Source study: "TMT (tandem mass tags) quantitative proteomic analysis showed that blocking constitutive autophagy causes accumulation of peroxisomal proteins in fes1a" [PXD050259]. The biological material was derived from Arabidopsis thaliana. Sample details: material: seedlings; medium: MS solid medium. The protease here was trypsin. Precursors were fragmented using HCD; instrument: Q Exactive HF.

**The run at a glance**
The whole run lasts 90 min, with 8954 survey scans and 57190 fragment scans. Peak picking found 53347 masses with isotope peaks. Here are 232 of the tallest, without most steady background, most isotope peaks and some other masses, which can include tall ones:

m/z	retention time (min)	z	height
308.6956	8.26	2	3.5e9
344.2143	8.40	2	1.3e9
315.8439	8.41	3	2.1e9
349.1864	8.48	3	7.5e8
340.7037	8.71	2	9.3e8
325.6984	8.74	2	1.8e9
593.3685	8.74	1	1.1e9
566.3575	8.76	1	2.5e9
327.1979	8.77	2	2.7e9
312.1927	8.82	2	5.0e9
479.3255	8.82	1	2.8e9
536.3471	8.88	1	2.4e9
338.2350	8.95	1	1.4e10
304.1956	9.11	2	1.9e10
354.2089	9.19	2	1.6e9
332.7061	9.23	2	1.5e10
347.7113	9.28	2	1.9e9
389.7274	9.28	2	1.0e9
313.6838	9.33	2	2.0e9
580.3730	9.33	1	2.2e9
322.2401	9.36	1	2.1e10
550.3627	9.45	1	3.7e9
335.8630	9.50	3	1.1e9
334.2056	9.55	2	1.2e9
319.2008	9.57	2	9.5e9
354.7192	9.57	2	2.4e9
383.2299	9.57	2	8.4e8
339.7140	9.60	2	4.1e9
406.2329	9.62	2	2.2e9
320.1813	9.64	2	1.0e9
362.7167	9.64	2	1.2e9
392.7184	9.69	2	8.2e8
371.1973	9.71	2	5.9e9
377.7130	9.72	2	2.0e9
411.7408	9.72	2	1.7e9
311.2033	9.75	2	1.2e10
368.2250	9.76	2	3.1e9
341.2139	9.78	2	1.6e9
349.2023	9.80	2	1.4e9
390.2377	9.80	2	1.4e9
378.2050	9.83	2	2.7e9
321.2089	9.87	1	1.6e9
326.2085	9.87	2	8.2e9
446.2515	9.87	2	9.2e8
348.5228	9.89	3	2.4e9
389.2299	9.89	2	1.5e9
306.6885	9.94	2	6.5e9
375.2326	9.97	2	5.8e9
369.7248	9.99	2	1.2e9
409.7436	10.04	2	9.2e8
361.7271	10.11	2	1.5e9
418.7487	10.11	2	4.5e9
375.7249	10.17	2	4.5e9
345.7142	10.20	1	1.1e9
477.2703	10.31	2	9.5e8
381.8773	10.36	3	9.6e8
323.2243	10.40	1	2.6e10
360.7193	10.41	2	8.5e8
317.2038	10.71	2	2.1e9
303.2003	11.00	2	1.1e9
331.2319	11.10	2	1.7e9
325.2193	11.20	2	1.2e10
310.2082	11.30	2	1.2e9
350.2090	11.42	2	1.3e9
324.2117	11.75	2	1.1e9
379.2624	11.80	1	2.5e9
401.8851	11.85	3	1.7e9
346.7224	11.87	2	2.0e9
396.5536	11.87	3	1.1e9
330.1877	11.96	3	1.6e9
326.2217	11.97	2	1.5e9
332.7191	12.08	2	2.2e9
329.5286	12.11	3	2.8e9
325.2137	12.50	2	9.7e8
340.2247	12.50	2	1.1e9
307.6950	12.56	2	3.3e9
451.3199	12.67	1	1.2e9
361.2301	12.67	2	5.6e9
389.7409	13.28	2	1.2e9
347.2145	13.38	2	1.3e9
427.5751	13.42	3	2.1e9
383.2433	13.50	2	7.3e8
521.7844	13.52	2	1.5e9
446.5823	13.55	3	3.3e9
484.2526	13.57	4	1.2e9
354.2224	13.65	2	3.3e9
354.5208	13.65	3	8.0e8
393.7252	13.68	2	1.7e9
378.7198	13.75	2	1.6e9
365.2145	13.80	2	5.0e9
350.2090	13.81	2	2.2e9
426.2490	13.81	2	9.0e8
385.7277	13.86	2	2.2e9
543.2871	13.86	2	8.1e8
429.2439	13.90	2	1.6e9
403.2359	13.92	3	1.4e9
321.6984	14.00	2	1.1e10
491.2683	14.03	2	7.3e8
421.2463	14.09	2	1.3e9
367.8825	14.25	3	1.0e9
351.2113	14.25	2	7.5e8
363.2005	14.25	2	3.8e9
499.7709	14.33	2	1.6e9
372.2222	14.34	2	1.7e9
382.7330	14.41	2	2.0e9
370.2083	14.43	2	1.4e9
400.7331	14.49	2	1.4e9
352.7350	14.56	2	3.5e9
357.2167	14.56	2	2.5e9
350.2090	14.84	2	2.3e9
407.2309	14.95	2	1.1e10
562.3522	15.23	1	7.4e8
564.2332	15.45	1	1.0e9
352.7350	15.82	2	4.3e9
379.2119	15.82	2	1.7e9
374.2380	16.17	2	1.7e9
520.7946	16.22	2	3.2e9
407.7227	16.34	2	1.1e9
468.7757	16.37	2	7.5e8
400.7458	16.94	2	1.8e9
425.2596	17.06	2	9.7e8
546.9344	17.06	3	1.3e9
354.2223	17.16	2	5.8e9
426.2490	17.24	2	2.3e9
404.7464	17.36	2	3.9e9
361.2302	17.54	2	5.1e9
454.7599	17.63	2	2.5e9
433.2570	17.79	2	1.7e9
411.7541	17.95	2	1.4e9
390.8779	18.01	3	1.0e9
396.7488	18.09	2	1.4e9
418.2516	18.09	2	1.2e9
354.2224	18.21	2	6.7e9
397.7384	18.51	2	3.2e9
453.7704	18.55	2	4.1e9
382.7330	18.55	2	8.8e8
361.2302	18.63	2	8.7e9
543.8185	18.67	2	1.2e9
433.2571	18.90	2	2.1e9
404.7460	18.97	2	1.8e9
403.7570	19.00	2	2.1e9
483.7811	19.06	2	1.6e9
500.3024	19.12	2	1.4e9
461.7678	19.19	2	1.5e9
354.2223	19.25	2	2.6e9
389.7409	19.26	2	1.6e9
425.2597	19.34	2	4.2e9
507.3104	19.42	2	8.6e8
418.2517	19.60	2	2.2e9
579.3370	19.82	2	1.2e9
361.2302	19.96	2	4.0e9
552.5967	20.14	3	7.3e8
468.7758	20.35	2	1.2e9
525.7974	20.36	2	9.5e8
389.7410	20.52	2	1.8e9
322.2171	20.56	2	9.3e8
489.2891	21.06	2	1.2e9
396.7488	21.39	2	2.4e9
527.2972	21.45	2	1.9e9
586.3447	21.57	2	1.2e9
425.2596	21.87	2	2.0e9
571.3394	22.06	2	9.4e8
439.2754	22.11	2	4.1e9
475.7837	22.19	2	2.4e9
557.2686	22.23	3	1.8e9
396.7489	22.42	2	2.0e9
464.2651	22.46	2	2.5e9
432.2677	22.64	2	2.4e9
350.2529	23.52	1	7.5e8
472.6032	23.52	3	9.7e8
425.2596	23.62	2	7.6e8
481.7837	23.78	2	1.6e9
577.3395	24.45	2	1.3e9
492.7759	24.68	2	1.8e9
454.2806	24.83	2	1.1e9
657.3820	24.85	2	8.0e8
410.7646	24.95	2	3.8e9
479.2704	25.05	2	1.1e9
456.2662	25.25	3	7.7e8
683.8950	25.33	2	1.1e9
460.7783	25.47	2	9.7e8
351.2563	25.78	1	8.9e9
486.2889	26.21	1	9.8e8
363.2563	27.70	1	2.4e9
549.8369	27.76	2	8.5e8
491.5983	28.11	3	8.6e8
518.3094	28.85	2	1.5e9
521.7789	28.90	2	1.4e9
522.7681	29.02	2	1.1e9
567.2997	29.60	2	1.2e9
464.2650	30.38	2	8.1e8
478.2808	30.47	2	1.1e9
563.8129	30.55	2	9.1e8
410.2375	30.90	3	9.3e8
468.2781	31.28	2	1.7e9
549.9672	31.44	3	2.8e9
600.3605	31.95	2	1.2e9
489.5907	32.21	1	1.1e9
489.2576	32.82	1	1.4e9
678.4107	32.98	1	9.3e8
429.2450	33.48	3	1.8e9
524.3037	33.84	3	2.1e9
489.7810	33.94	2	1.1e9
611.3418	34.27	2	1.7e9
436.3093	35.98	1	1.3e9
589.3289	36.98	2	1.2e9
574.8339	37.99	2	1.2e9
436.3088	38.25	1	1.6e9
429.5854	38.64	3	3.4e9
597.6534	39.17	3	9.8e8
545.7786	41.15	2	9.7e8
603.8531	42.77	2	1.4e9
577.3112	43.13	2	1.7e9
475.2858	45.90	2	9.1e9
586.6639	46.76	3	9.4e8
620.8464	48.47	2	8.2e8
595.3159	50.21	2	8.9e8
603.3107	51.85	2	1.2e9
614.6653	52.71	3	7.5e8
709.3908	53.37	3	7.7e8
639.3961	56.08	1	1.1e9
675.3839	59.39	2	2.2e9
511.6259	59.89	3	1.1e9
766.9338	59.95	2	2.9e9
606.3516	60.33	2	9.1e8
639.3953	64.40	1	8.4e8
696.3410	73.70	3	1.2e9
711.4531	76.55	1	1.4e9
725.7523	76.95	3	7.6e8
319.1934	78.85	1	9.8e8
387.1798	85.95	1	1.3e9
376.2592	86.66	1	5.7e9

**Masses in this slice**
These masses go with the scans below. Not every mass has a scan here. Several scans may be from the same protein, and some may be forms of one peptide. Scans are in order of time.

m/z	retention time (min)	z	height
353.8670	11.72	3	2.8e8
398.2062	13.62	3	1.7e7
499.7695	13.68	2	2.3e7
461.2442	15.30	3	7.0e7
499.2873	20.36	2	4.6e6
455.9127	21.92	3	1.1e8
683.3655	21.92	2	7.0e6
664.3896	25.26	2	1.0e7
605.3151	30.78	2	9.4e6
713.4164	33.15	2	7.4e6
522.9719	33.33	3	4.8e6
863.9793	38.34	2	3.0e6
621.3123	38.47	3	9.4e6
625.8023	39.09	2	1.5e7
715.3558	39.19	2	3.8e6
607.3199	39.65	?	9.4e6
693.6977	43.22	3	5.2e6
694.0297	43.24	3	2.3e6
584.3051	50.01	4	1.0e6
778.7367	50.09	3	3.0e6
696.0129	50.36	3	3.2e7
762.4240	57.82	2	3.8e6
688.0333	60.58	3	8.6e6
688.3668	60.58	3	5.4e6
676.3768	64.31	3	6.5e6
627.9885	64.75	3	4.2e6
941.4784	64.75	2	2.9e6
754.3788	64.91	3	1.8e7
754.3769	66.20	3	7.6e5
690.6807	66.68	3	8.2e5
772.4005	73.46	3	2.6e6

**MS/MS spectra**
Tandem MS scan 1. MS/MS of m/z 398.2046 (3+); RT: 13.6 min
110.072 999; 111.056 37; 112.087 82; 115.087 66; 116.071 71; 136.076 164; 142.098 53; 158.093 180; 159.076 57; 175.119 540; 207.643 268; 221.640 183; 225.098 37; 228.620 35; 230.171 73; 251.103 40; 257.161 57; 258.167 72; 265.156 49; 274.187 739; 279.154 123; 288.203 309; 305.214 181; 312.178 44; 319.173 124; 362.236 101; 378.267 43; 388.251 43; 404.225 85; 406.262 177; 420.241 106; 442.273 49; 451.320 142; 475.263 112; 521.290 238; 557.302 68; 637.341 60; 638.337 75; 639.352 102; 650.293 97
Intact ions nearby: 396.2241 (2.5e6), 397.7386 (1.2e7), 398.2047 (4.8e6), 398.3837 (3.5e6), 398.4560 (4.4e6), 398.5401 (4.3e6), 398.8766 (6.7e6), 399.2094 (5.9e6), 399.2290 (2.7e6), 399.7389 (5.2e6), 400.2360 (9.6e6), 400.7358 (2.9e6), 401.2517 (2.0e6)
ID: [+304.2071]-THSC[+57.0215]DLR - 55%
From: Glutamate dehydrogenase 1 (GDH1, Q43314) (or a close relative), if the peptide is right
Ion assignments: 110.072 H immonium; 175.119 y1; 288.203 y2; 305.214 intact tag; 158.093 y1-NH3; 406.262 b1; 650.293 y5; 112.087 R-NH3 immonium; 378.267 a1

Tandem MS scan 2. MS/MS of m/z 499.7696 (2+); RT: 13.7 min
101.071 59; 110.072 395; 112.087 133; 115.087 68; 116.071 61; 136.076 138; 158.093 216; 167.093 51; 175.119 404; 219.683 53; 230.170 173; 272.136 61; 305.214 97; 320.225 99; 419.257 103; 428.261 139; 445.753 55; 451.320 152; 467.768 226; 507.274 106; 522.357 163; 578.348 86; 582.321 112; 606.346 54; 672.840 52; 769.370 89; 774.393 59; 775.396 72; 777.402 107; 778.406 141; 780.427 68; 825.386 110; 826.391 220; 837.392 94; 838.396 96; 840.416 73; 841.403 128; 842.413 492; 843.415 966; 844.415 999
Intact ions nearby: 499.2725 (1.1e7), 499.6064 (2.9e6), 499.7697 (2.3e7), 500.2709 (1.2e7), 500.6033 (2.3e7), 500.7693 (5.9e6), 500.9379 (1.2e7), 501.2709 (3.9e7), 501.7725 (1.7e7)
ID: [+304.2071]-GGYQGGR - 40%
From: RGG repeats nuclear RNA binding protein B (RGGB, O23593), if the peptide is right
Ion assignments: 175.119 y1; 158.093 y1-NH3; 136.076 Y immonium; 112.087 R-NH3 immonium; 582.321 b3; 419.257 b2; 305.214 intact tag; 272.136 y3-NH3; 101.071 Q immonium

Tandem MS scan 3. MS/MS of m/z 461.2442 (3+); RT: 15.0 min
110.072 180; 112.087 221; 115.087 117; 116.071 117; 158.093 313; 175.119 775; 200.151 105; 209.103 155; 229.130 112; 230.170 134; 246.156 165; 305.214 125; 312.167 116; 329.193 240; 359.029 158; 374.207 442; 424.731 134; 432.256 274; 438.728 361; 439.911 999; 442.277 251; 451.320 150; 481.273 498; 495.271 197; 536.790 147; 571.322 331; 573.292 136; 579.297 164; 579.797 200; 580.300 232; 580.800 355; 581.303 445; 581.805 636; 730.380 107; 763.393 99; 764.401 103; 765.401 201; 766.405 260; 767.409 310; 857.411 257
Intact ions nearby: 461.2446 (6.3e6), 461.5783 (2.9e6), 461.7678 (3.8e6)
ID: [+304.2071]-RGNDEIM[+15.9949]AR - 99%
From: Aconitate hydratase 3, mitochondrial (ACO3, Q9SIB9) (or a close relative)
Ion assignments: 439.911 parent-CH4SO+++; 175.119 y1; 374.207 b4++; 438.728 b5++; 571.322 y5-CH4SO; 158.093 y1-NH3; 857.411 y8-CH4SO; 442.277 y4-CH4SO; 329.193 y3-CH4SO; 112.087 R-NH3 immonium; 495.271 b6++; 246.156 y2; 305.214 intact tag; 229.130 y2-NH3; 730.380 b4-NH3

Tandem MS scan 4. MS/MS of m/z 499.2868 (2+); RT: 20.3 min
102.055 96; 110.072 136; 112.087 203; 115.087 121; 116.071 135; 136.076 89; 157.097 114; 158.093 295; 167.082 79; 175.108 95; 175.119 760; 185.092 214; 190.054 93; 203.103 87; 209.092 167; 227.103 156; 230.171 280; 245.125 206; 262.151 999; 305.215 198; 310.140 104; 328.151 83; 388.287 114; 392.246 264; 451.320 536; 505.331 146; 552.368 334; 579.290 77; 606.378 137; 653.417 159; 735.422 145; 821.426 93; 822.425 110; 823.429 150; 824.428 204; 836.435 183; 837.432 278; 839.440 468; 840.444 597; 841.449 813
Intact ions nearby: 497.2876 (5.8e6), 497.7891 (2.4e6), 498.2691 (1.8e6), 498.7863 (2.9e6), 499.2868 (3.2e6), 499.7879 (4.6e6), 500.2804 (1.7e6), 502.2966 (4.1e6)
ID: no reliable match

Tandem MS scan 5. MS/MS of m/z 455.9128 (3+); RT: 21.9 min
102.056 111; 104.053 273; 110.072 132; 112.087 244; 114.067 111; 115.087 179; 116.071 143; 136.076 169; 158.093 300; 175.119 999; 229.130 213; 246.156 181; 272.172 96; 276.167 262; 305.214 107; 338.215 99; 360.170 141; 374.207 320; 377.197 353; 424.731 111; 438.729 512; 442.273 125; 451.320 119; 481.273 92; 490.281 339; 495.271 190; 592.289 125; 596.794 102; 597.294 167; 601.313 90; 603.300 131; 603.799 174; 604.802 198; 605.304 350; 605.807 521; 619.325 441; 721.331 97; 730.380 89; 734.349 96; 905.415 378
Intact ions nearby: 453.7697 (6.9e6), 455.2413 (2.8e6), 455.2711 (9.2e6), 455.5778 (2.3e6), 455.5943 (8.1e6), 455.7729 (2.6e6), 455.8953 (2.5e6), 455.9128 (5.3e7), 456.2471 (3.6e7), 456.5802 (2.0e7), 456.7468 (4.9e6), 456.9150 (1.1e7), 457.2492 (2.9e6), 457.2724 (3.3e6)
Compared with scan 3, the neutral mass is about 15.99 Da lighter. Shared peaks include scan 3's b4++, b5++, b6++, y1 and y2.
ID: [+304.2071]-RGNDEIMAR - 99%
From: Aconitate hydratase 3, mitochondrial (ACO3, Q9SIB9) (or a close relative)
Ion assignments: 175.119 y1; 438.729 b5++; 619.325 y5; 905.415 y8; 377.197 y3; 490.281 y4; 374.207 b4++; 158.093 y1-NH3; 104.053 M immonium; 112.087 R-NH3 immonium; 229.130 y2-NH3; 495.271 b6++; 246.156 y2; 360.170 y3-NH3; 102.056 E immonium; 305.214 intact tag; 734.349 y6; 601.313 y5-H2O; 730.380 b4-NH3

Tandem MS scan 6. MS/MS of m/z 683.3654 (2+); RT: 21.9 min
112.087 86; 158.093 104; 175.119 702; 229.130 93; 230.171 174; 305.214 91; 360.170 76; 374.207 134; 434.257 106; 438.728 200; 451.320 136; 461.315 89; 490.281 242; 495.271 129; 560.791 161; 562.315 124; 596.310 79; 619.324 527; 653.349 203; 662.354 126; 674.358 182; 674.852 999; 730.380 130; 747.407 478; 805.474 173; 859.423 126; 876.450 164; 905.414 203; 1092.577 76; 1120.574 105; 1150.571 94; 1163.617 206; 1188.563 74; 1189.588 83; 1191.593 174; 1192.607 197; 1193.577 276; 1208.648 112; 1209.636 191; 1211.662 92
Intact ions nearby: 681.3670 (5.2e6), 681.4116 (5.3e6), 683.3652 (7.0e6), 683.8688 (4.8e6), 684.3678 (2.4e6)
Same neutral mass as scan 5, at another charge and at about the same time. The peaks in common include that scan's b4++, b5++, b6++, y1, y4, y5 and y8.
ID: [+304.2071]-RGNDEIMAR - 99%
From: Aconitate hydratase 3, mitochondrial (ACO3, Q9SIB9) (or a close relative)
Ion assignments: 674.852 parent-NH3++; 175.119 y1; 619.324 y5; 747.407 b4; 490.281 y4; 905.414 y8; 438.728 b5++; 674.358 parent-H2O++; 876.450 b5; 560.791 b7++; 374.207 b4++; 730.380 b4-NH3; 495.271 b6++; 859.423 b5-NH3; 1120.574 b7; 158.093 y1-NH3; 229.130 y2-NH3; 305.214 intact tag; 461.315 b1; 112.087 R-NH3 immonium; 596.310 b8++; 360.170 y3-NH3; 1092.577 a7

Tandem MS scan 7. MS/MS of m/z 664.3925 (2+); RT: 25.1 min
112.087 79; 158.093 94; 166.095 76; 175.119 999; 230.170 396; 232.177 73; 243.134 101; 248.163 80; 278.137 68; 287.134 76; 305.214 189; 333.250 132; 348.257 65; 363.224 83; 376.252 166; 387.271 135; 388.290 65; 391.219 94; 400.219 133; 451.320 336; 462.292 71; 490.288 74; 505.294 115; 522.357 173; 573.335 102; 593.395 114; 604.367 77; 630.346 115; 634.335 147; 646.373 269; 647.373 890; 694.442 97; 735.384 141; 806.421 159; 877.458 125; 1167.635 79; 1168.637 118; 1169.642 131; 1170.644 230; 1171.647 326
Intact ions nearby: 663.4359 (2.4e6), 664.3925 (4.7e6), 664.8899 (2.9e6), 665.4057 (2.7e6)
ID: [+304.2071]-AEETAAK[+304.2071] - 95%
From: Uncharacterized protein At3g61260 (At3g61260, Q9M2D8)
Ion assignments: 451.320 y1; 305.214 intact tag; 522.357 y2; 376.252 b1; 806.421 b5; 634.335 b3; 735.384 b4; 877.458 b6; 505.294 b2; 593.395 y3; 694.442 y4; 348.257 a1

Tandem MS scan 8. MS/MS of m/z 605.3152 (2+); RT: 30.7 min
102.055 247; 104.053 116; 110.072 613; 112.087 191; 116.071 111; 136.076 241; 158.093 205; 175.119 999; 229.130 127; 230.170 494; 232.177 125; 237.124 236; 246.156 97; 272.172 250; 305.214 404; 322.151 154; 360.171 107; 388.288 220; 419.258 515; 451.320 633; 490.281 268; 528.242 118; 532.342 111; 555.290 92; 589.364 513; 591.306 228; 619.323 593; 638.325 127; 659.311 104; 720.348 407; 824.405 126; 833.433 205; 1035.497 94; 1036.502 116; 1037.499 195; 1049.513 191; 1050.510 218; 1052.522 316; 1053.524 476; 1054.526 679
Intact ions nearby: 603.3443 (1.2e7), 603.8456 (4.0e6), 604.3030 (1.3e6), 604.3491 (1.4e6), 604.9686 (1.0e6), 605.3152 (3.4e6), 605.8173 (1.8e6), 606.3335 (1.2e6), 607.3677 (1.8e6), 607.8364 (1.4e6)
Compared with scan 6, this peptide measures about 156.10 Da lighter. Recurring here: that scan's y1, y4 and y5. Shifted by that mass: that scan's b4 to 591.306 (b3 here), b5 to 720.348 (b4 here).
ID: [+304.2071]-GNDEIMAR - 99%
From: Aconitate hydratase 3, mitochondrial (ACO3, Q9SIB9) (or a close relative)
Ion assignments: 175.119 y1; 619.323 y5; 720.348 b4; 305.214 intact tag; 490.281 y4; 102.055 E immonium; 591.306 b3; 158.093 y1-NH3; 833.433 b5; 112.087 R-NH3 immonium; 229.130 y2-NH3; 104.053 M immonium; 360.171 y3-NH3; 246.156 y2

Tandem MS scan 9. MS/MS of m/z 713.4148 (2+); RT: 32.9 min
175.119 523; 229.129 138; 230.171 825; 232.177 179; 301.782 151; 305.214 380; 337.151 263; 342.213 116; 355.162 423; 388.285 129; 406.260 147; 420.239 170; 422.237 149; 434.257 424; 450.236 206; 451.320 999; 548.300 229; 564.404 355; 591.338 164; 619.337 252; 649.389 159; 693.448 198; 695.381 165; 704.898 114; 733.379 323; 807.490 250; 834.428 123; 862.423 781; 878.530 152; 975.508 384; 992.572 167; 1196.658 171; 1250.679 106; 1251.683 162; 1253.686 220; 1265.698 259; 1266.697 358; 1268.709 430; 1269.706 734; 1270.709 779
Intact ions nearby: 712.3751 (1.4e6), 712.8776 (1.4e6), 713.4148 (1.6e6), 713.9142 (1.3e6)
ID: [+304.2071]-ENANEIK[+304.2071] - 99%
From: Glutamate dehydrogenase 1 (GDH1, Q43314) (or a close relative)
Ion assignments: 451.320 y1; 862.423 b5; 434.257 b1; 975.508 b6; 305.214 intact tag; 564.404 y2; 733.379 b4; 619.337 b3; 807.490 y4; 548.300 b2; 693.448 y3; 992.572 y6; 591.338 a3; 878.530 y5; 406.260 a1; 834.428 a5; 704.898 parent-NH3++

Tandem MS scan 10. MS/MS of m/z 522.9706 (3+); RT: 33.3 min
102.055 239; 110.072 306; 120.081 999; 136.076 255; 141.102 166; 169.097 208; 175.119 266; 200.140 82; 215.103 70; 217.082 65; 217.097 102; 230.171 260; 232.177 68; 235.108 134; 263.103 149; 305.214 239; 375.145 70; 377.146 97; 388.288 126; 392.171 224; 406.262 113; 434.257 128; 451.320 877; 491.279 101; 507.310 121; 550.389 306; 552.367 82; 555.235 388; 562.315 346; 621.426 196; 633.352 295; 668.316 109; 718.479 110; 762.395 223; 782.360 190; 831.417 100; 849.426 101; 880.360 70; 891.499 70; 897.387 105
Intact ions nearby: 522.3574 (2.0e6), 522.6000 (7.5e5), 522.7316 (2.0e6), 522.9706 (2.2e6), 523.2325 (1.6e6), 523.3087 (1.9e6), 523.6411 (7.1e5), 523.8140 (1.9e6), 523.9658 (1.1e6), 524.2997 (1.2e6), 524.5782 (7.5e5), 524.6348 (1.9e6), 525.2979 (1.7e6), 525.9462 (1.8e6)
ID: [+304.2071]-EGAAESPAVK[+304.2071] - 99%
From: Transcription factor STKL1 (STKL1, Q8LG05) (or a close relative)
Ion assignments: 451.320 y1; 562.315 b3; 550.389 y2; 633.352 b4; 102.055 E immonium; 305.214 intact tag; 762.395 b5; 621.426 y3; 434.257 b1; 406.262 a1; 718.479 y4; 849.426 b6; 491.279 b2; 831.417 b6-H2O

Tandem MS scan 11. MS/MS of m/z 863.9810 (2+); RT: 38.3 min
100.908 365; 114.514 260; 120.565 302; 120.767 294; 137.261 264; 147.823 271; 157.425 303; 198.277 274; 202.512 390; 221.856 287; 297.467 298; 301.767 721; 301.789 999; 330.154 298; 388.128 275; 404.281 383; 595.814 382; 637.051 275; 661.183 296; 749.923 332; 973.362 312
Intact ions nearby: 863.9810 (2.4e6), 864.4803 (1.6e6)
ID: unidentified

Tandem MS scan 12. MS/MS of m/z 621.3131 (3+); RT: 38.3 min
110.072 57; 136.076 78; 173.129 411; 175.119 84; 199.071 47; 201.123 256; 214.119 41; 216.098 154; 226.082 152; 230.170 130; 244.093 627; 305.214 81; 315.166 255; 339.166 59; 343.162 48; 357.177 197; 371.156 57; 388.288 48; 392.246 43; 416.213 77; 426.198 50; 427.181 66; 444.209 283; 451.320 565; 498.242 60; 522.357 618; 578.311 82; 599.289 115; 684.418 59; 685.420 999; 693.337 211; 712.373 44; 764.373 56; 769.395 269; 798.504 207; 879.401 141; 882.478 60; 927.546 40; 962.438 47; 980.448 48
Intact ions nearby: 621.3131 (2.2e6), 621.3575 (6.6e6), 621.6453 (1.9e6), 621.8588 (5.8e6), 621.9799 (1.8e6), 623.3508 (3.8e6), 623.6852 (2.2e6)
ID: [+304.2071]-SGEDADTLGLTGHER - 99%
From: Aconitate hydratase 3, mitochondrial (ACO3, Q9SIB9)
Ion assignments: 769.395 y7; 693.337 b4; 879.401 b6; 599.289 y5; 175.119 y1; 578.311 b3; 305.214 intact tag; 498.242 y4; 882.478 y8; 110.072 H immonium; 764.373 b5; 980.448 b7; 962.438 b7-H2O; 712.373 y6; 392.246 b1

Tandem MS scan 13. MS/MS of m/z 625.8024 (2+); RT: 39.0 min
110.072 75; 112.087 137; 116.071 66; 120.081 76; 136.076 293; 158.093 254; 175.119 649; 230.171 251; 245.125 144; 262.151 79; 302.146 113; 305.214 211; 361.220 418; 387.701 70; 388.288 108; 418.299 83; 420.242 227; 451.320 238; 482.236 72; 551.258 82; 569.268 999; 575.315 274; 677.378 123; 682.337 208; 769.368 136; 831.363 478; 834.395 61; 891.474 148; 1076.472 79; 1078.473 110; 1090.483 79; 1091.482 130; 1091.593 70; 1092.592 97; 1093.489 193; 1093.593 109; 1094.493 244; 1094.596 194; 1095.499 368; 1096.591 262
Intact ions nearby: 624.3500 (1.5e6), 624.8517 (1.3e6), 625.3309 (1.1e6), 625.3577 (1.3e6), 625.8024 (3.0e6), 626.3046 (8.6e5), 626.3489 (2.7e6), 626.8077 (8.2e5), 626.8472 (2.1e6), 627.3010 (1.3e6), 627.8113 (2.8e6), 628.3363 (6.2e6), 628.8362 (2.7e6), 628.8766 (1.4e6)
ID: [+304.2071]-DFN[+0.9840]SYGSR - 99%
From: Aconitate hydratase 3, mitochondrial (ACO3, Q9SIB9) (or a close relative)
Ion assignments: 569.268 y5; 175.119 y1; 831.363 y7; 136.076 Y immonium; 158.093 y1-NH3; 420.242 b1; 305.214 intact tag; 682.337 b3; 245.125 y2-NH3; 112.087 R-NH3 immonium; 769.368 b4; 302.146 y3-NH3; 551.258 y5-H2O; 262.151 y2; 120.081 F immonium; 482.236 y4

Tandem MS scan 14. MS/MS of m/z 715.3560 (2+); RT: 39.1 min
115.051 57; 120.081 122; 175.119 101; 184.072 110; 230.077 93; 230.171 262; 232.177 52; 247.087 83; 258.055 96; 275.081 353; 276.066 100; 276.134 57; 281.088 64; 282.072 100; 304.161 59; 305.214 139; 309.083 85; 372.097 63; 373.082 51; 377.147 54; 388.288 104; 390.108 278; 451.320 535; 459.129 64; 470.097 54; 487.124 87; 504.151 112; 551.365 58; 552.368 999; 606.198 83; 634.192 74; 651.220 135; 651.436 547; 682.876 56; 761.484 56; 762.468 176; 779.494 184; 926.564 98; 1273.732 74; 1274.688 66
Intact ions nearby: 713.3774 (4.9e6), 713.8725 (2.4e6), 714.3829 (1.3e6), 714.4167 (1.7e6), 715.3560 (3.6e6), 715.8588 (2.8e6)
ID: NC[+57.0215]DNFQVTK[+304.2071] - 99%
From: Aconitate hydratase 3, mitochondrial (ACO3, Q9SIB9)
Ion assignments: 552.368 y2; 651.436 y3; 451.320 y1; 275.081 b2; 390.108 b3; 779.494 y4; 762.468 y4-NH3; 305.214 intact tag; 651.220 b5; 120.081 F immonium; 504.151 b4; 276.066 int C[+57.0215]D; 926.564 y5; 258.055 b2-NH3; 230.077 int DN; 487.124 b4-NH3; 247.087 a2; 634.192 b5-NH3; 372.097 b3-H2O; 276.134 int FQ; 761.484 y4-H2O; 377.147 int DNF; 373.082 b3-NH3

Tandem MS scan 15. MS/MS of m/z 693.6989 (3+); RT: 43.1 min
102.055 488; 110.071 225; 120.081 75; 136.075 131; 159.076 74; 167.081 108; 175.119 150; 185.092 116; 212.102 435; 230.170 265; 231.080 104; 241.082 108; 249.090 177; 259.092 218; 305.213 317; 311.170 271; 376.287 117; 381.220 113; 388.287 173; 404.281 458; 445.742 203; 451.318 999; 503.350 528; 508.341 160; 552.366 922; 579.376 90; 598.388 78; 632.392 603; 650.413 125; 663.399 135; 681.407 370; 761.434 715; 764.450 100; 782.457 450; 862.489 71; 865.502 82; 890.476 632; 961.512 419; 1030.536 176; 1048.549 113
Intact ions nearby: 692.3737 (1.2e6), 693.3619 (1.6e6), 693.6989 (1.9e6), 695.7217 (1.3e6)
ID: [+304.2071]-VVEEEASTM[+15.9949]TETK[+304.2071] via the M+1 peak - 99%
From: Isoamylase 3, chloroplastic (ISA3, Q9M0S5)
Ion assignments: 451.318 y1; 552.366 y2; 761.434 b4; 890.476 b5; 632.392 b3; 503.350 b2; 102.055 E immonium; 404.281 b1; 782.457 y4; 961.512 b6; 681.407 y3; 305.213 intact tag; 259.092 int EE; 249.090 int TM[+15.9949]; 1030.536 y6; 663.399 y3-H2O; 376.287 a1; 1048.549 b7; 241.082 int EE-H2O; 231.080 int TM[+15.9949]-H2O; 764.450 y4-H2O; 159.076 int AS

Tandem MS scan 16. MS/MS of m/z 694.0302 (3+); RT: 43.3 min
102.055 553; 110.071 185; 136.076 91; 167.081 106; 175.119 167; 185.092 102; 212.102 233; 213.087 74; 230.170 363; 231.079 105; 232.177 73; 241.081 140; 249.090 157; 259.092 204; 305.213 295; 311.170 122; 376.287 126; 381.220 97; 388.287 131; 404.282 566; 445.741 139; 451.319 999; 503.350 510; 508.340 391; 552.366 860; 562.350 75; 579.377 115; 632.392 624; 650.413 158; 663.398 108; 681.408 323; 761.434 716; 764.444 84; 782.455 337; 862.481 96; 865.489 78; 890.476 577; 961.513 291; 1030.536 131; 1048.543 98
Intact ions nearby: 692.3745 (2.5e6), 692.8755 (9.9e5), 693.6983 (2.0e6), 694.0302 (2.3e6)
ID: [+304.2071]-VVEEEASTM[+15.9949]TETK[+304.2071] via the M+2 peak - 99%
From: Isoamylase 3, chloroplastic (ISA3, Q9M0S5)
Ion assignments: 451.319 y1; 552.366 y2; 761.434 b4; 632.392 b3; 890.476 b5; 404.282 b1; 102.055 E immonium; 503.350 b2; 782.455 y4; 681.408 y3; 305.213 intact tag; 961.513 b6; 259.092 int EE; 249.090 int TM[+15.9949]; 241.081 int EE-H2O; 1030.536 y6; 376.287 a1; 663.398 y3-H2O; 231.079 int TM[+15.9949]-H2O; 1048.543 b7; 862.481 a5; 764.444 y4-H2O; 865.489 y5-CH4SO

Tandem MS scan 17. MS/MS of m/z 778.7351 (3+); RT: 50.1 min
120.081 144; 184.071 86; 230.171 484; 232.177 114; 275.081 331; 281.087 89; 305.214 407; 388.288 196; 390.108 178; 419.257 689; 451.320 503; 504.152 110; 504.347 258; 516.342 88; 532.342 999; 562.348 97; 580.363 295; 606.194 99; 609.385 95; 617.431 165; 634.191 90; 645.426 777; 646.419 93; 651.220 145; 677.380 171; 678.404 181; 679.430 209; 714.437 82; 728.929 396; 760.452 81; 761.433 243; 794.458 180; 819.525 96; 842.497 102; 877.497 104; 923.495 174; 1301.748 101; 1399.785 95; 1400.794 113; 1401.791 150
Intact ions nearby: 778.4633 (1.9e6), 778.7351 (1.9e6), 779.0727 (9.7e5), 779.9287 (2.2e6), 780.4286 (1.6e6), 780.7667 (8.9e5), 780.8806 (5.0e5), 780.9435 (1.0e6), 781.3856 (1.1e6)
Compared with scan 14, this peptide measures about 904.49 Da heavier. Shared peaks include scan 14's b2, b3, b4, b5 and y1.
ID: NC[+57.0215]DNFQVTK[+304.2071]EDVEK[+304.2071] - 99%
From: Aconitate hydratase 3, mitochondrial (ACO3, Q9SIB9)
Ion assignments: 451.320 y1; 305.214 intact tag; 728.929 y7++; 275.081 b2; 580.363 y2; 679.430 y3; 678.404 y6++; 794.458 y4; 390.108 b3; 923.495 y5; 677.380 int K[+304.2071]ED; 651.220 b5; 120.081 F immonium; 504.152 b4; 842.497 y9++; 562.348 y2-H2O; 634.191 b5-NH3

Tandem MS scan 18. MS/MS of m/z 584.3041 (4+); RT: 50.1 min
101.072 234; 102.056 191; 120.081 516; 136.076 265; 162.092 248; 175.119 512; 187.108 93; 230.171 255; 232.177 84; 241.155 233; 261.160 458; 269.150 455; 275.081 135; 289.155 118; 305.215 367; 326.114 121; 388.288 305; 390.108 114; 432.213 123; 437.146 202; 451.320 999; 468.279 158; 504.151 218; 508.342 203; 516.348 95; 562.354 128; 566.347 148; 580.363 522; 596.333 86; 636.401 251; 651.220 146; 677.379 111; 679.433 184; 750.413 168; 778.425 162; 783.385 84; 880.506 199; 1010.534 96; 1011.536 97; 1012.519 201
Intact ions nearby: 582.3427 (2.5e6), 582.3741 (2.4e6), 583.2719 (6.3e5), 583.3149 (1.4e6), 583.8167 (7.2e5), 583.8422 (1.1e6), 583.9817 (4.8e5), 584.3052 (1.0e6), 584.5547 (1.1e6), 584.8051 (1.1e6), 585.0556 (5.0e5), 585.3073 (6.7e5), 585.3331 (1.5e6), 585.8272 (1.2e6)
Same neutral mass as scan 17, in a different charge state and at about the same time. Shared peaks include that scan's b2, b3, b4, b5, y1, y2 and y3.
ID: NC[+57.0215]DNFQVTK[+304.2071]EDVEK[+304.2071] - 99%
From: Aconitate hydratase 3, mitochondrial (ACO3, Q9SIB9)
Ion assignments: 451.320 y1; 580.363 y2; 120.081 F immonium; 305.215 intact tag; 101.072 Q immonium; 504.151 b4; 102.056 E immonium; 679.433 y3; 778.425 int TK[+304.2071]ED; 651.220 b5; 275.081 b2; 562.354 y2-H2O; 390.108 b3; 677.379 int K[+304.2071]ED

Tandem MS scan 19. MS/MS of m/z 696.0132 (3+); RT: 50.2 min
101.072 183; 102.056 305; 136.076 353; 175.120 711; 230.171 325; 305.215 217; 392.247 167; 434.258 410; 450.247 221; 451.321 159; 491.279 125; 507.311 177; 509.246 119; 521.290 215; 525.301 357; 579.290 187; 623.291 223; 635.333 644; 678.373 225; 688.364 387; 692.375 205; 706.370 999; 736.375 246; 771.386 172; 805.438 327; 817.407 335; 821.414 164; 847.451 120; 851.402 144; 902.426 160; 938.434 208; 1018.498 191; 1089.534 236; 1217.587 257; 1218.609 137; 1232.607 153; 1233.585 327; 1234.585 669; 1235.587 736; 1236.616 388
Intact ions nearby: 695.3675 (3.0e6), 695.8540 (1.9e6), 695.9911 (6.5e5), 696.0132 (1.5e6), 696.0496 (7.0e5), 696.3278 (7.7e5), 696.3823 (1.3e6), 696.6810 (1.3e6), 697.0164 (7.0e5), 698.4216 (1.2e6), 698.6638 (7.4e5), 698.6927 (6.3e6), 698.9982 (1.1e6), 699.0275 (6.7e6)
ID: [+304.2071]-SENAVQANM[+15.9949]ELEFQR - 99%
From: Aconitate hydratase 3, mitochondrial (ACO3, Q9SIB9) (or a close relative)
Ion assignments: 706.370 b4; 175.120 y1; 635.333 b3; 688.364 b4-H2O; 805.438 b5; 102.056 E immonium; 1217.587 y10-CH4SO; 1089.534 y9-CH4SO; 678.373 a4; 450.247 y3; 305.215 intact tag; 521.290 b2; 692.375 y5; 1018.498 y8-CH4SO; 579.290 y4; 101.072 Q immonium; 392.247 b1; 821.414 y6
Probable second peptide in the scan: [+304.2071]-GYYEETTSDINGNYR (3+), giving 509.246 y4; 525.301 b2; 623.291 y5; 736.375 y6; 817.407 b4; 851.402 y7; 938.434 y8

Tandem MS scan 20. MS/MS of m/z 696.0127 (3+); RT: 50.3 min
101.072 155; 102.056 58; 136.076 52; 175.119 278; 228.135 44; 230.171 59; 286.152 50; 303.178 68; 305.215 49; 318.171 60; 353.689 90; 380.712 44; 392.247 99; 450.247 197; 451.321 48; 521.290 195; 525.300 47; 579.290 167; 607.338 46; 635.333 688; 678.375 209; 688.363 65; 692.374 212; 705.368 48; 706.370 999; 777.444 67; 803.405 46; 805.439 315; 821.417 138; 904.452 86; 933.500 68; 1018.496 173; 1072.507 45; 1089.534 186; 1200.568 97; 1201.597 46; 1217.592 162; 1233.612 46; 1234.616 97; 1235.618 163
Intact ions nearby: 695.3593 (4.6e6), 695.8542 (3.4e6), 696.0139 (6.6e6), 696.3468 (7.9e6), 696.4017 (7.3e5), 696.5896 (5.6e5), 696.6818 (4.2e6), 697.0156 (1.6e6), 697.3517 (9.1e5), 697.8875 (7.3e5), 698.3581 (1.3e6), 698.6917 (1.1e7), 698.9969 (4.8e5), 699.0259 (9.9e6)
The same precursor as scan 19 and at about the same time. Recurring here: scan 19's b3, b4, b5, y1, y3, y4, y5 and y6.
ID: [+304.2071]-SENAVQANM[+15.9949]ELEFQR - 99%
From: Aconitate hydratase 3, mitochondrial (ACO3, Q9SIB9) (or a close relative)
Ion assignments: 706.370 b4; 635.333 b3; 805.439 b5; 175.119 y1; 692.374 y5; 678.375 a4; 450.247 y3; 521.290 b2; 1089.534 y9-CH4SO; 1018.496 y8-CH4SO; 579.290 y4; 1217.592 y10-CH4SO; 101.072 Q immonium; 821.417 y6; 392.247 b1; 904.452 y7-CH4SO; 933.500 b6; 303.178 y2; 777.444 a5; 688.363 b4-H2O; 102.056 E immonium; 286.152 y2-NH3; 305.215 intact tag; 607.338 a3; 803.405 y6-H2O; 228.135 int VQ

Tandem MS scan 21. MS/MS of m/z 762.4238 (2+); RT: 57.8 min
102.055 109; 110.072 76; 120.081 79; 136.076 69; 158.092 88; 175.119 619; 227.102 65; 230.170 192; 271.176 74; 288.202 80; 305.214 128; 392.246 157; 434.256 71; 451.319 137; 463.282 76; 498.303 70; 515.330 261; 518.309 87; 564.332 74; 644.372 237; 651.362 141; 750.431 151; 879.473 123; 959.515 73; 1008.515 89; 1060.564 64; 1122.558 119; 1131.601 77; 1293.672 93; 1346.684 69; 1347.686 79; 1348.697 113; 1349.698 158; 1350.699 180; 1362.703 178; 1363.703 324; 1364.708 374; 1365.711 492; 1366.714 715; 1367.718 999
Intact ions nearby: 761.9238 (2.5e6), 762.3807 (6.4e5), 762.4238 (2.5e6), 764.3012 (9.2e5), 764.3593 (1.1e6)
ID: [+304.2071]-SATSVEENILR via the M+1 peak - 99%
From: Signal transducer, putative (DUF3550/UPF0682) (At3g03570, F4J153)
Ion assignments: 175.119 y1; 515.330 y4; 644.372 y5; 392.246 b1; 750.431 b5; 651.362 b4; 305.214 intact tag; 879.473 b6; 1122.558 b8; 102.055 E immonium; 1008.515 b7; 158.092 y1-NH3; 288.202 y2; 1131.601 y10; 463.282 b2; 564.332 b3; 271.176 y2-NH3; 959.515 y8; 498.303 y4-NH3; 1060.564 y9

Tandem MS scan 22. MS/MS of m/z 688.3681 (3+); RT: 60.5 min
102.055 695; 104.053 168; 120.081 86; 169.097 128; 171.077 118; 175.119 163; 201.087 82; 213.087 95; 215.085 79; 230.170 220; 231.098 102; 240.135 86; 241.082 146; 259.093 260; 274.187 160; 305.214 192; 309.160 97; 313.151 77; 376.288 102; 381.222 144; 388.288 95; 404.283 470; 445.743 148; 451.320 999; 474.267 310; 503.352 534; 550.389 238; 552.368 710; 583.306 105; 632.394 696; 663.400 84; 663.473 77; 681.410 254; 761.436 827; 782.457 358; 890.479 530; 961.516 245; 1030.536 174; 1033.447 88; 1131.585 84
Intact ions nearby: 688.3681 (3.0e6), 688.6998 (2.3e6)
ID: [+304.2071]-VVEEEASTMTETK[+304.2071] via the M+1 peak - 99%
From: Isoamylase 3, chloroplastic (ISA3, Q9M0S5)
Ion assignments: 451.320 y1; 761.436 b4; 552.368 y2; 632.394 b3; 102.055 E immonium; 503.352 b2; 890.479 b5; 404.283 b1; 782.457 y4; 259.093 int EE; 681.410 y3; 961.516 b6; 305.214 intact tag; 1030.536 b7-H2O; 104.053 M immonium; 241.082 int EE-H2O; 231.098 int TE; 376.288 a1; 213.087 int TE-H2O; 1131.585 b8-H2O; 663.400 y3-H2O; 201.087 int EA

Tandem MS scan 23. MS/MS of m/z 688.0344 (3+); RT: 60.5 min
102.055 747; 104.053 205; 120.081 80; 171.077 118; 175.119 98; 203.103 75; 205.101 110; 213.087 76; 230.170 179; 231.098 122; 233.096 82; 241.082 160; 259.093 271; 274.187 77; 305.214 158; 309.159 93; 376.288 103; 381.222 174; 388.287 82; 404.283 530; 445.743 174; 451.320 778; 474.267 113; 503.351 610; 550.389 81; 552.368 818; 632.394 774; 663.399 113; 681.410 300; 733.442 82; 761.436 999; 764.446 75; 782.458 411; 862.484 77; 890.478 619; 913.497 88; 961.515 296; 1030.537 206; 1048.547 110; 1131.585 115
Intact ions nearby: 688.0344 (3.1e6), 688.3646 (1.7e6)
ID: [+304.2071]-VVEEEASTMTETK[+304.2071] - 99%
From: Isoamylase 3, chloroplastic (ISA3, Q9M0S5)
Ion assignments: 761.436 b4; 552.368 y2; 451.320 y1; 632.394 b3; 102.055 E immonium; 890.478 b5; 503.351 b2; 404.283 b1; 782.458 y4; 681.410 y3; 961.515 b6; 259.093 int EE; 1030.537 b7-H2O; 104.053 M immonium; 241.082 int EE-H2O; 305.214 intact tag; 231.098 int TE; 1131.585 b8-H2O; 663.399 y3-H2O; 1048.547 b7; 205.101 int TM-CO; 376.288 a1; 913.497 y5; 233.096 int TM; 733.442 a4; 862.484 a5; 213.087 int TE-H2O; 203.103 int TE-CO; 764.446 y4-H2O

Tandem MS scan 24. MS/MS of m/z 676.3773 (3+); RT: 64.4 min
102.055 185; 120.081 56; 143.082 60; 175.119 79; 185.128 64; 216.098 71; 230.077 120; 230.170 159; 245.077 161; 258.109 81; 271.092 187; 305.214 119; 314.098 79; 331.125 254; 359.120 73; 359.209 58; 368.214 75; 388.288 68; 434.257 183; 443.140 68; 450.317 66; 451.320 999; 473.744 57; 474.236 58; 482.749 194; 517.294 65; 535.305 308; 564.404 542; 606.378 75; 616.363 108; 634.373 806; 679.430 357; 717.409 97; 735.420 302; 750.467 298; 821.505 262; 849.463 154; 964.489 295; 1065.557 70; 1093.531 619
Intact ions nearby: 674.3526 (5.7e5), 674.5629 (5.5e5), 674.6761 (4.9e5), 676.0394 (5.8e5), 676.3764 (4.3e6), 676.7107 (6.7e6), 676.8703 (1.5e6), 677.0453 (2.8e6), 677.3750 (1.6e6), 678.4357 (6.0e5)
ID: [+304.2071]-ETVTNDEIAADLK[+304.2071] - 99%
From: S-adenosylmethionine synthase 3 (METK3, Q9SJL8) (or a close relative)
Ion assignments: 451.320 y1; 634.373 b3; 1093.531 b7; 564.404 y2; 679.430 y3; 535.305 b2; 735.420 b4; 750.467 y4; 964.489 b6; 821.505 y5; 331.125 int TND; 102.055 E immonium; 434.257 b1; 245.077 int DE; 849.463 b5; 230.077 int ND; 305.214 intact tag; 616.363 b3-H2O; 717.409 b4-H2O; 258.109 int AAD; 606.378 a3; 359.120 int NDE; 216.098 int TN; 517.294 b2-H2O; 185.128 int IA; 143.082 int AA

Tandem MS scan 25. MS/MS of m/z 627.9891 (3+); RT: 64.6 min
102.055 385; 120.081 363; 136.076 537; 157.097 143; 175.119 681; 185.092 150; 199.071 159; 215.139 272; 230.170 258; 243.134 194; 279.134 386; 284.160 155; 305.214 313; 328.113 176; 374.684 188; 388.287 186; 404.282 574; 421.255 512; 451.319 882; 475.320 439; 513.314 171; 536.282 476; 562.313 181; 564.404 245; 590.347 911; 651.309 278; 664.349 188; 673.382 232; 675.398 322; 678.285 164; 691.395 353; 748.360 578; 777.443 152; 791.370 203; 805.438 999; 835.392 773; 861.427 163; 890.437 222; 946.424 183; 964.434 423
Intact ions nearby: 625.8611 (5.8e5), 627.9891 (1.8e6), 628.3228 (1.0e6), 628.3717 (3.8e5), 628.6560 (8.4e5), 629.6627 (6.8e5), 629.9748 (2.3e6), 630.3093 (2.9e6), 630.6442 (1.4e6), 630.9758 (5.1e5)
ID: [+304.2071]-VADTNLESPDDFVR - 99%
From: Isoamylase 3, chloroplastic (ISA3, Q9M0S5)
Ion assignments: 805.438 b5; 590.347 b3; 835.392 y7; 175.119 y1; 748.360 y6; 404.282 b1; 421.255 y3; 536.282 y4; 475.320 b2; 964.434 y8; 102.055 E immonium; 120.081 F immonium; 691.395 b4; 305.214 intact tag; 651.309 y5; 215.139 int LE-CO; 673.382 b4-H2O; 243.134 int LE; 374.684 y6++; 946.424 y8-H2O; 328.113 int PDD; 777.443 a5; 185.092 int SP; 157.097 int SP-CO

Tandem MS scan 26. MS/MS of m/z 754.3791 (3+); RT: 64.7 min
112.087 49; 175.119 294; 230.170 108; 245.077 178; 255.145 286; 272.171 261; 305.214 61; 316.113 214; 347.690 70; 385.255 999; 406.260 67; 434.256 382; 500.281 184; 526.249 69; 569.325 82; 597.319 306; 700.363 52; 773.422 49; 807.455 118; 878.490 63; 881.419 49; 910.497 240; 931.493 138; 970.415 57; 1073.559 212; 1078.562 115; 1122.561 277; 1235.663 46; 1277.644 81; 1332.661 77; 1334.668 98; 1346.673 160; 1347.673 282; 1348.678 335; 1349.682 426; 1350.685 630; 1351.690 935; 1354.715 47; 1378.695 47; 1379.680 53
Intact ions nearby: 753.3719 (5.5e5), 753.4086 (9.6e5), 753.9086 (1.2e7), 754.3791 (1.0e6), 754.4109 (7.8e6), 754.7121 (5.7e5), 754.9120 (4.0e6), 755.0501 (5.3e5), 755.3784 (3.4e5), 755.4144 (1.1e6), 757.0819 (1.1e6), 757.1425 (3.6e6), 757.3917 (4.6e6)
ID: [+304.2071]-SSGEDTIILAGAEYGSGSSR - 60%
From: Aconitate hydratase 3, mitochondrial (ACO3, Q9SIB9), if the peptide is right
Ion assignments: 175.119 y1; 305.214 intact tag; 970.415 y10; 112.087 R-NH3 immonium; 881.419 b6
Probable second peptide in the scan: [+304.2071]-EYPIAEDLPR (2+), giving 272.171 y2; 385.255 y3; 500.281 y4; 597.319 b2; 700.363 y6; 807.455 b4; 878.490 b5; 910.497 y8; 1073.559 y9; 1122.561 b7

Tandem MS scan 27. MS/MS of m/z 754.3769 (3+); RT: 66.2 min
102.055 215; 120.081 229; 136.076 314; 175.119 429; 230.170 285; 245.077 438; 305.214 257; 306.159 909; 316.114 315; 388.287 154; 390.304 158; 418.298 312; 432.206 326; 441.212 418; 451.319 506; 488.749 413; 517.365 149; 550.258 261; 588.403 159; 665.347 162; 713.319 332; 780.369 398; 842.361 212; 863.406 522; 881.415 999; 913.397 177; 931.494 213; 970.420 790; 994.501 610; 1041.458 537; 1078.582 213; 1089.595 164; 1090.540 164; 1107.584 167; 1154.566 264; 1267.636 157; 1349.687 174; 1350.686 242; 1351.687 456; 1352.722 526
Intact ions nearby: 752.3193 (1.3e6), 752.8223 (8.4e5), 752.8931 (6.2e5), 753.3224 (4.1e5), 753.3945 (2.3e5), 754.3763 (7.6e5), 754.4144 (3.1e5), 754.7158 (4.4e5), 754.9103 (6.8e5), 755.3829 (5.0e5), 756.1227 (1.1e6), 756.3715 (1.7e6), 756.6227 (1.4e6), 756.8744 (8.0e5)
ID: [+304.2071]-SSGEDTIILAGAEYGSGSSR - 98%
From: Aconitate hydratase 3, mitochondrial (ACO3, Q9SIB9)
Ion assignments: 881.415 b6; 970.420 y10; 994.501 b7; 1041.458 y11; 245.077 int ED; 175.119 y1; 780.369 b5; 713.319 y7; 136.076 Y immonium; 550.258 y6; 305.214 intact tag; 102.055 E immonium; 842.361 y8; 913.397 y9; 1107.584 b8; 665.347 b4; 1267.636 y13

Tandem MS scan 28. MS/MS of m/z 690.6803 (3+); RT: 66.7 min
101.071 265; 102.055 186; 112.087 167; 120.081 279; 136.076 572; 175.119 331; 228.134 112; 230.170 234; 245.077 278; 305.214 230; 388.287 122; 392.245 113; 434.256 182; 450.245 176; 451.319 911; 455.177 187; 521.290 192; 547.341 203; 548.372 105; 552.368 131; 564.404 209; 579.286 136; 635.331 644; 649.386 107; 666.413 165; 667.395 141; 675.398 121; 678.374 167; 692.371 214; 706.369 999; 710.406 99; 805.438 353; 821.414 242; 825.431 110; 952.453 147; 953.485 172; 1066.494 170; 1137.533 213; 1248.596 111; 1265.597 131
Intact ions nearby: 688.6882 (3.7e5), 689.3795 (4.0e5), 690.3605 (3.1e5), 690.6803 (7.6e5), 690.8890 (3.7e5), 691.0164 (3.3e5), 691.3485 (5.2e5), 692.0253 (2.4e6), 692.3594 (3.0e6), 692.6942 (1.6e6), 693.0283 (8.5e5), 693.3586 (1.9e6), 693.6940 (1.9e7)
Relative to scan 20, the neutral mass is about 16.00 Da lighter. Shared peaks include that scan's b3, b4, b5, y1, y3, y4, y5 and y6.
ID: [+304.2071]-SENAVQANMELEFQR - 99%
From: Aconitate hydratase 3, mitochondrial (ACO3, Q9SIB9) (or a close relative)
Ion assignments: 706.369 b4; 635.331 b3; 805.438 b5; 175.119 y1; 120.081 F immonium; 101.071 Q immonium; 821.414 y6; 305.214 intact tag; 692.371 y5; 1137.533 y9; 521.290 b2; 102.055 E immonium; 450.245 y3; 1066.494 y8; 678.374 a4; 112.087 R-NH3 immonium; 952.453 y7; 579.286 y4; 1265.597 y10; 392.245 b1; 228.134 int VQ

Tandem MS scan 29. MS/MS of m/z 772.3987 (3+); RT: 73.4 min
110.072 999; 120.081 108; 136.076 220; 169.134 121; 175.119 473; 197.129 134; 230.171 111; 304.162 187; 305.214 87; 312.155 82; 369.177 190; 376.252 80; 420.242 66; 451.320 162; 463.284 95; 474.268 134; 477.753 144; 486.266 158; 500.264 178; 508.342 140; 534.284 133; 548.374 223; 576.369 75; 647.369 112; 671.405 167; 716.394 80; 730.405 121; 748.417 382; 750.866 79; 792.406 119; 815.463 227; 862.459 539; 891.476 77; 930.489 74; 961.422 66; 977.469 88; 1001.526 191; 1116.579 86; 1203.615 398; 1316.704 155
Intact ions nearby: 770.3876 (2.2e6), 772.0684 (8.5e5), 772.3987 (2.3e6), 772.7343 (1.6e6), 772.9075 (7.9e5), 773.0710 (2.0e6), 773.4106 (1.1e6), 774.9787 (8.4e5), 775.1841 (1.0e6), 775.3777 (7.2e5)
ID: [+304.2071]-ASIGDNHLSDADVLEAIDR - 99%
From: Putative 3'(2'),5'-bisphosphate nucleotidase, mitochondrial (At4g05090, Q9M0Y6)
Ion assignments: 110.072 H immonium; 862.459 b6; 175.119 y1; 748.417 b5; 815.463 y7; 548.374 a3; 1001.526 y9; 500.264 b7++; 474.268 y4; 730.405 b5-H2O; 463.284 b2; 305.214 intact tag; 376.252 b1; 716.394 y6; 750.866 b12++; 576.369 b3; 930.489 y8

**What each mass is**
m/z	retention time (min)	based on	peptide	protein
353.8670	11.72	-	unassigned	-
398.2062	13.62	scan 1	[+304.2071]-THSC[+57.0215]DLR (uncertain)	GDH1 (or a close relative), if the peptide is right
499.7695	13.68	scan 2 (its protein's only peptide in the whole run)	[+304.2071]-GGYQGGR (only a guess)	RGGB, if the peptide is right (rests on one peptide)
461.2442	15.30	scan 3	[+304.2071]-RGNDEIM[+15.9949]AR	ACO3 (or a close relative)
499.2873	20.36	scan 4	unassigned	-
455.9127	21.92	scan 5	[+304.2071]-RGNDEIMAR	ACO3 (or a close relative)
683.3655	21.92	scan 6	[+304.2071]-RGNDEIMAR	ACO3 (or a close relative)
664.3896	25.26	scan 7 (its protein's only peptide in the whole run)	[+304.2071]-AEETAAK[+304.2071]	At3g61260 (rests on one peptide)
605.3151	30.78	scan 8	[+304.2071]-GNDEIMAR	ACO3 (or a close relative)
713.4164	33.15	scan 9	[+304.2071]-ENANEIK[+304.2071]	GDH1 (or a close relative)
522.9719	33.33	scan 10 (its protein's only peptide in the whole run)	[+304.2071]-EGAAESPAVK[+304.2071]	STKL1 (or a close relative) (rests on one peptide)
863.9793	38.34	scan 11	unassigned	-
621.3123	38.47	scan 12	[+304.2071]-SGEDADTLGLTGHER	ACO3
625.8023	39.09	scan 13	[+304.2071]-DFN[+0.9840]SYGSR	ACO3 (or a close relative)
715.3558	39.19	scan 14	NC[+57.0215]DNFQVTK[+304.2071]	ACO3
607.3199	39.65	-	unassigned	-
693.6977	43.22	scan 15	[+304.2071]-VVEEEASTM[+15.9949]TETK[+304.2071] via the M+1 peak	ISA3
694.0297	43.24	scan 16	[+304.2071]-VVEEEASTM[+15.9949]TETK[+304.2071] via the M+2 peak	ISA3
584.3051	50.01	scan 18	NC[+57.0215]DNFQVTK[+304.2071]EDVEK[+304.2071]	ACO3
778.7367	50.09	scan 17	NC[+57.0215]DNFQVTK[+304.2071]EDVEK[+304.2071]	ACO3
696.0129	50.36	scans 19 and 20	[+304.2071]-SENAVQANM[+15.9949]ELEFQR	ACO3 (or a close relative)
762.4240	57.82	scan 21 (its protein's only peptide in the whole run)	[+304.2071]-SATSVEENILR via the M+1 peak	Signal transducer, putative (DUF3550/UPF0682) (F4J153) (rests on one peptide)
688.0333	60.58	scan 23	[+304.2071]-VVEEEASTMTETK[+304.2071]	ISA3
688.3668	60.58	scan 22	[+304.2071]-VVEEEASTMTETK[+304.2071] via the M+1 peak	ISA3
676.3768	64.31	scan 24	[+304.2071]-ETVTNDEIAADLK[+304.2071]	METK3 (or a close relative)
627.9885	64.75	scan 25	[+304.2071]-VADTNLESPDDFVR	ISA3
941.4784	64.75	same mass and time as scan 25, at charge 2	[+304.2071]-VADTNLESPDDFVR	ISA3
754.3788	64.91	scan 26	[+304.2071]-SSGEDTIILAGAEYGSGSSR (uncertain)	ACO3, if the peptide is right
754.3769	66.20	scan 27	[+304.2071]-SSGEDTIILAGAEYGSGSSR	ACO3
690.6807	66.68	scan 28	[+304.2071]-SENAVQANMELEFQR	ACO3 (or a close relative)
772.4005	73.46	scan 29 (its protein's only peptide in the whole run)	[+304.2071]-ASIGDNHLSDADVLEAIDR	At4g05090 (rests on one peptide)

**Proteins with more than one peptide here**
- Scans 3, 5, 6, 8, 12, 13, 14, 17, 18, 19, 20, 27 and 28: 8 peptides of Aconitate hydratase 3, mitochondrial (ACO3, Q9SIB9). These scans cover residues 145-158, 231-245, 801-817, 858-877 and 917-931 of its 990 residues. 4 of the peptides could also come from a close relative. Scan 26 may belong here too.
- Scans 15, 16, 22, 23 and 25: 2 peptides of Isoamylase 3, chloroplastic (ISA3, Q9M0S5). These scans cover residues 69-81 and 728-741 of its 764 residues.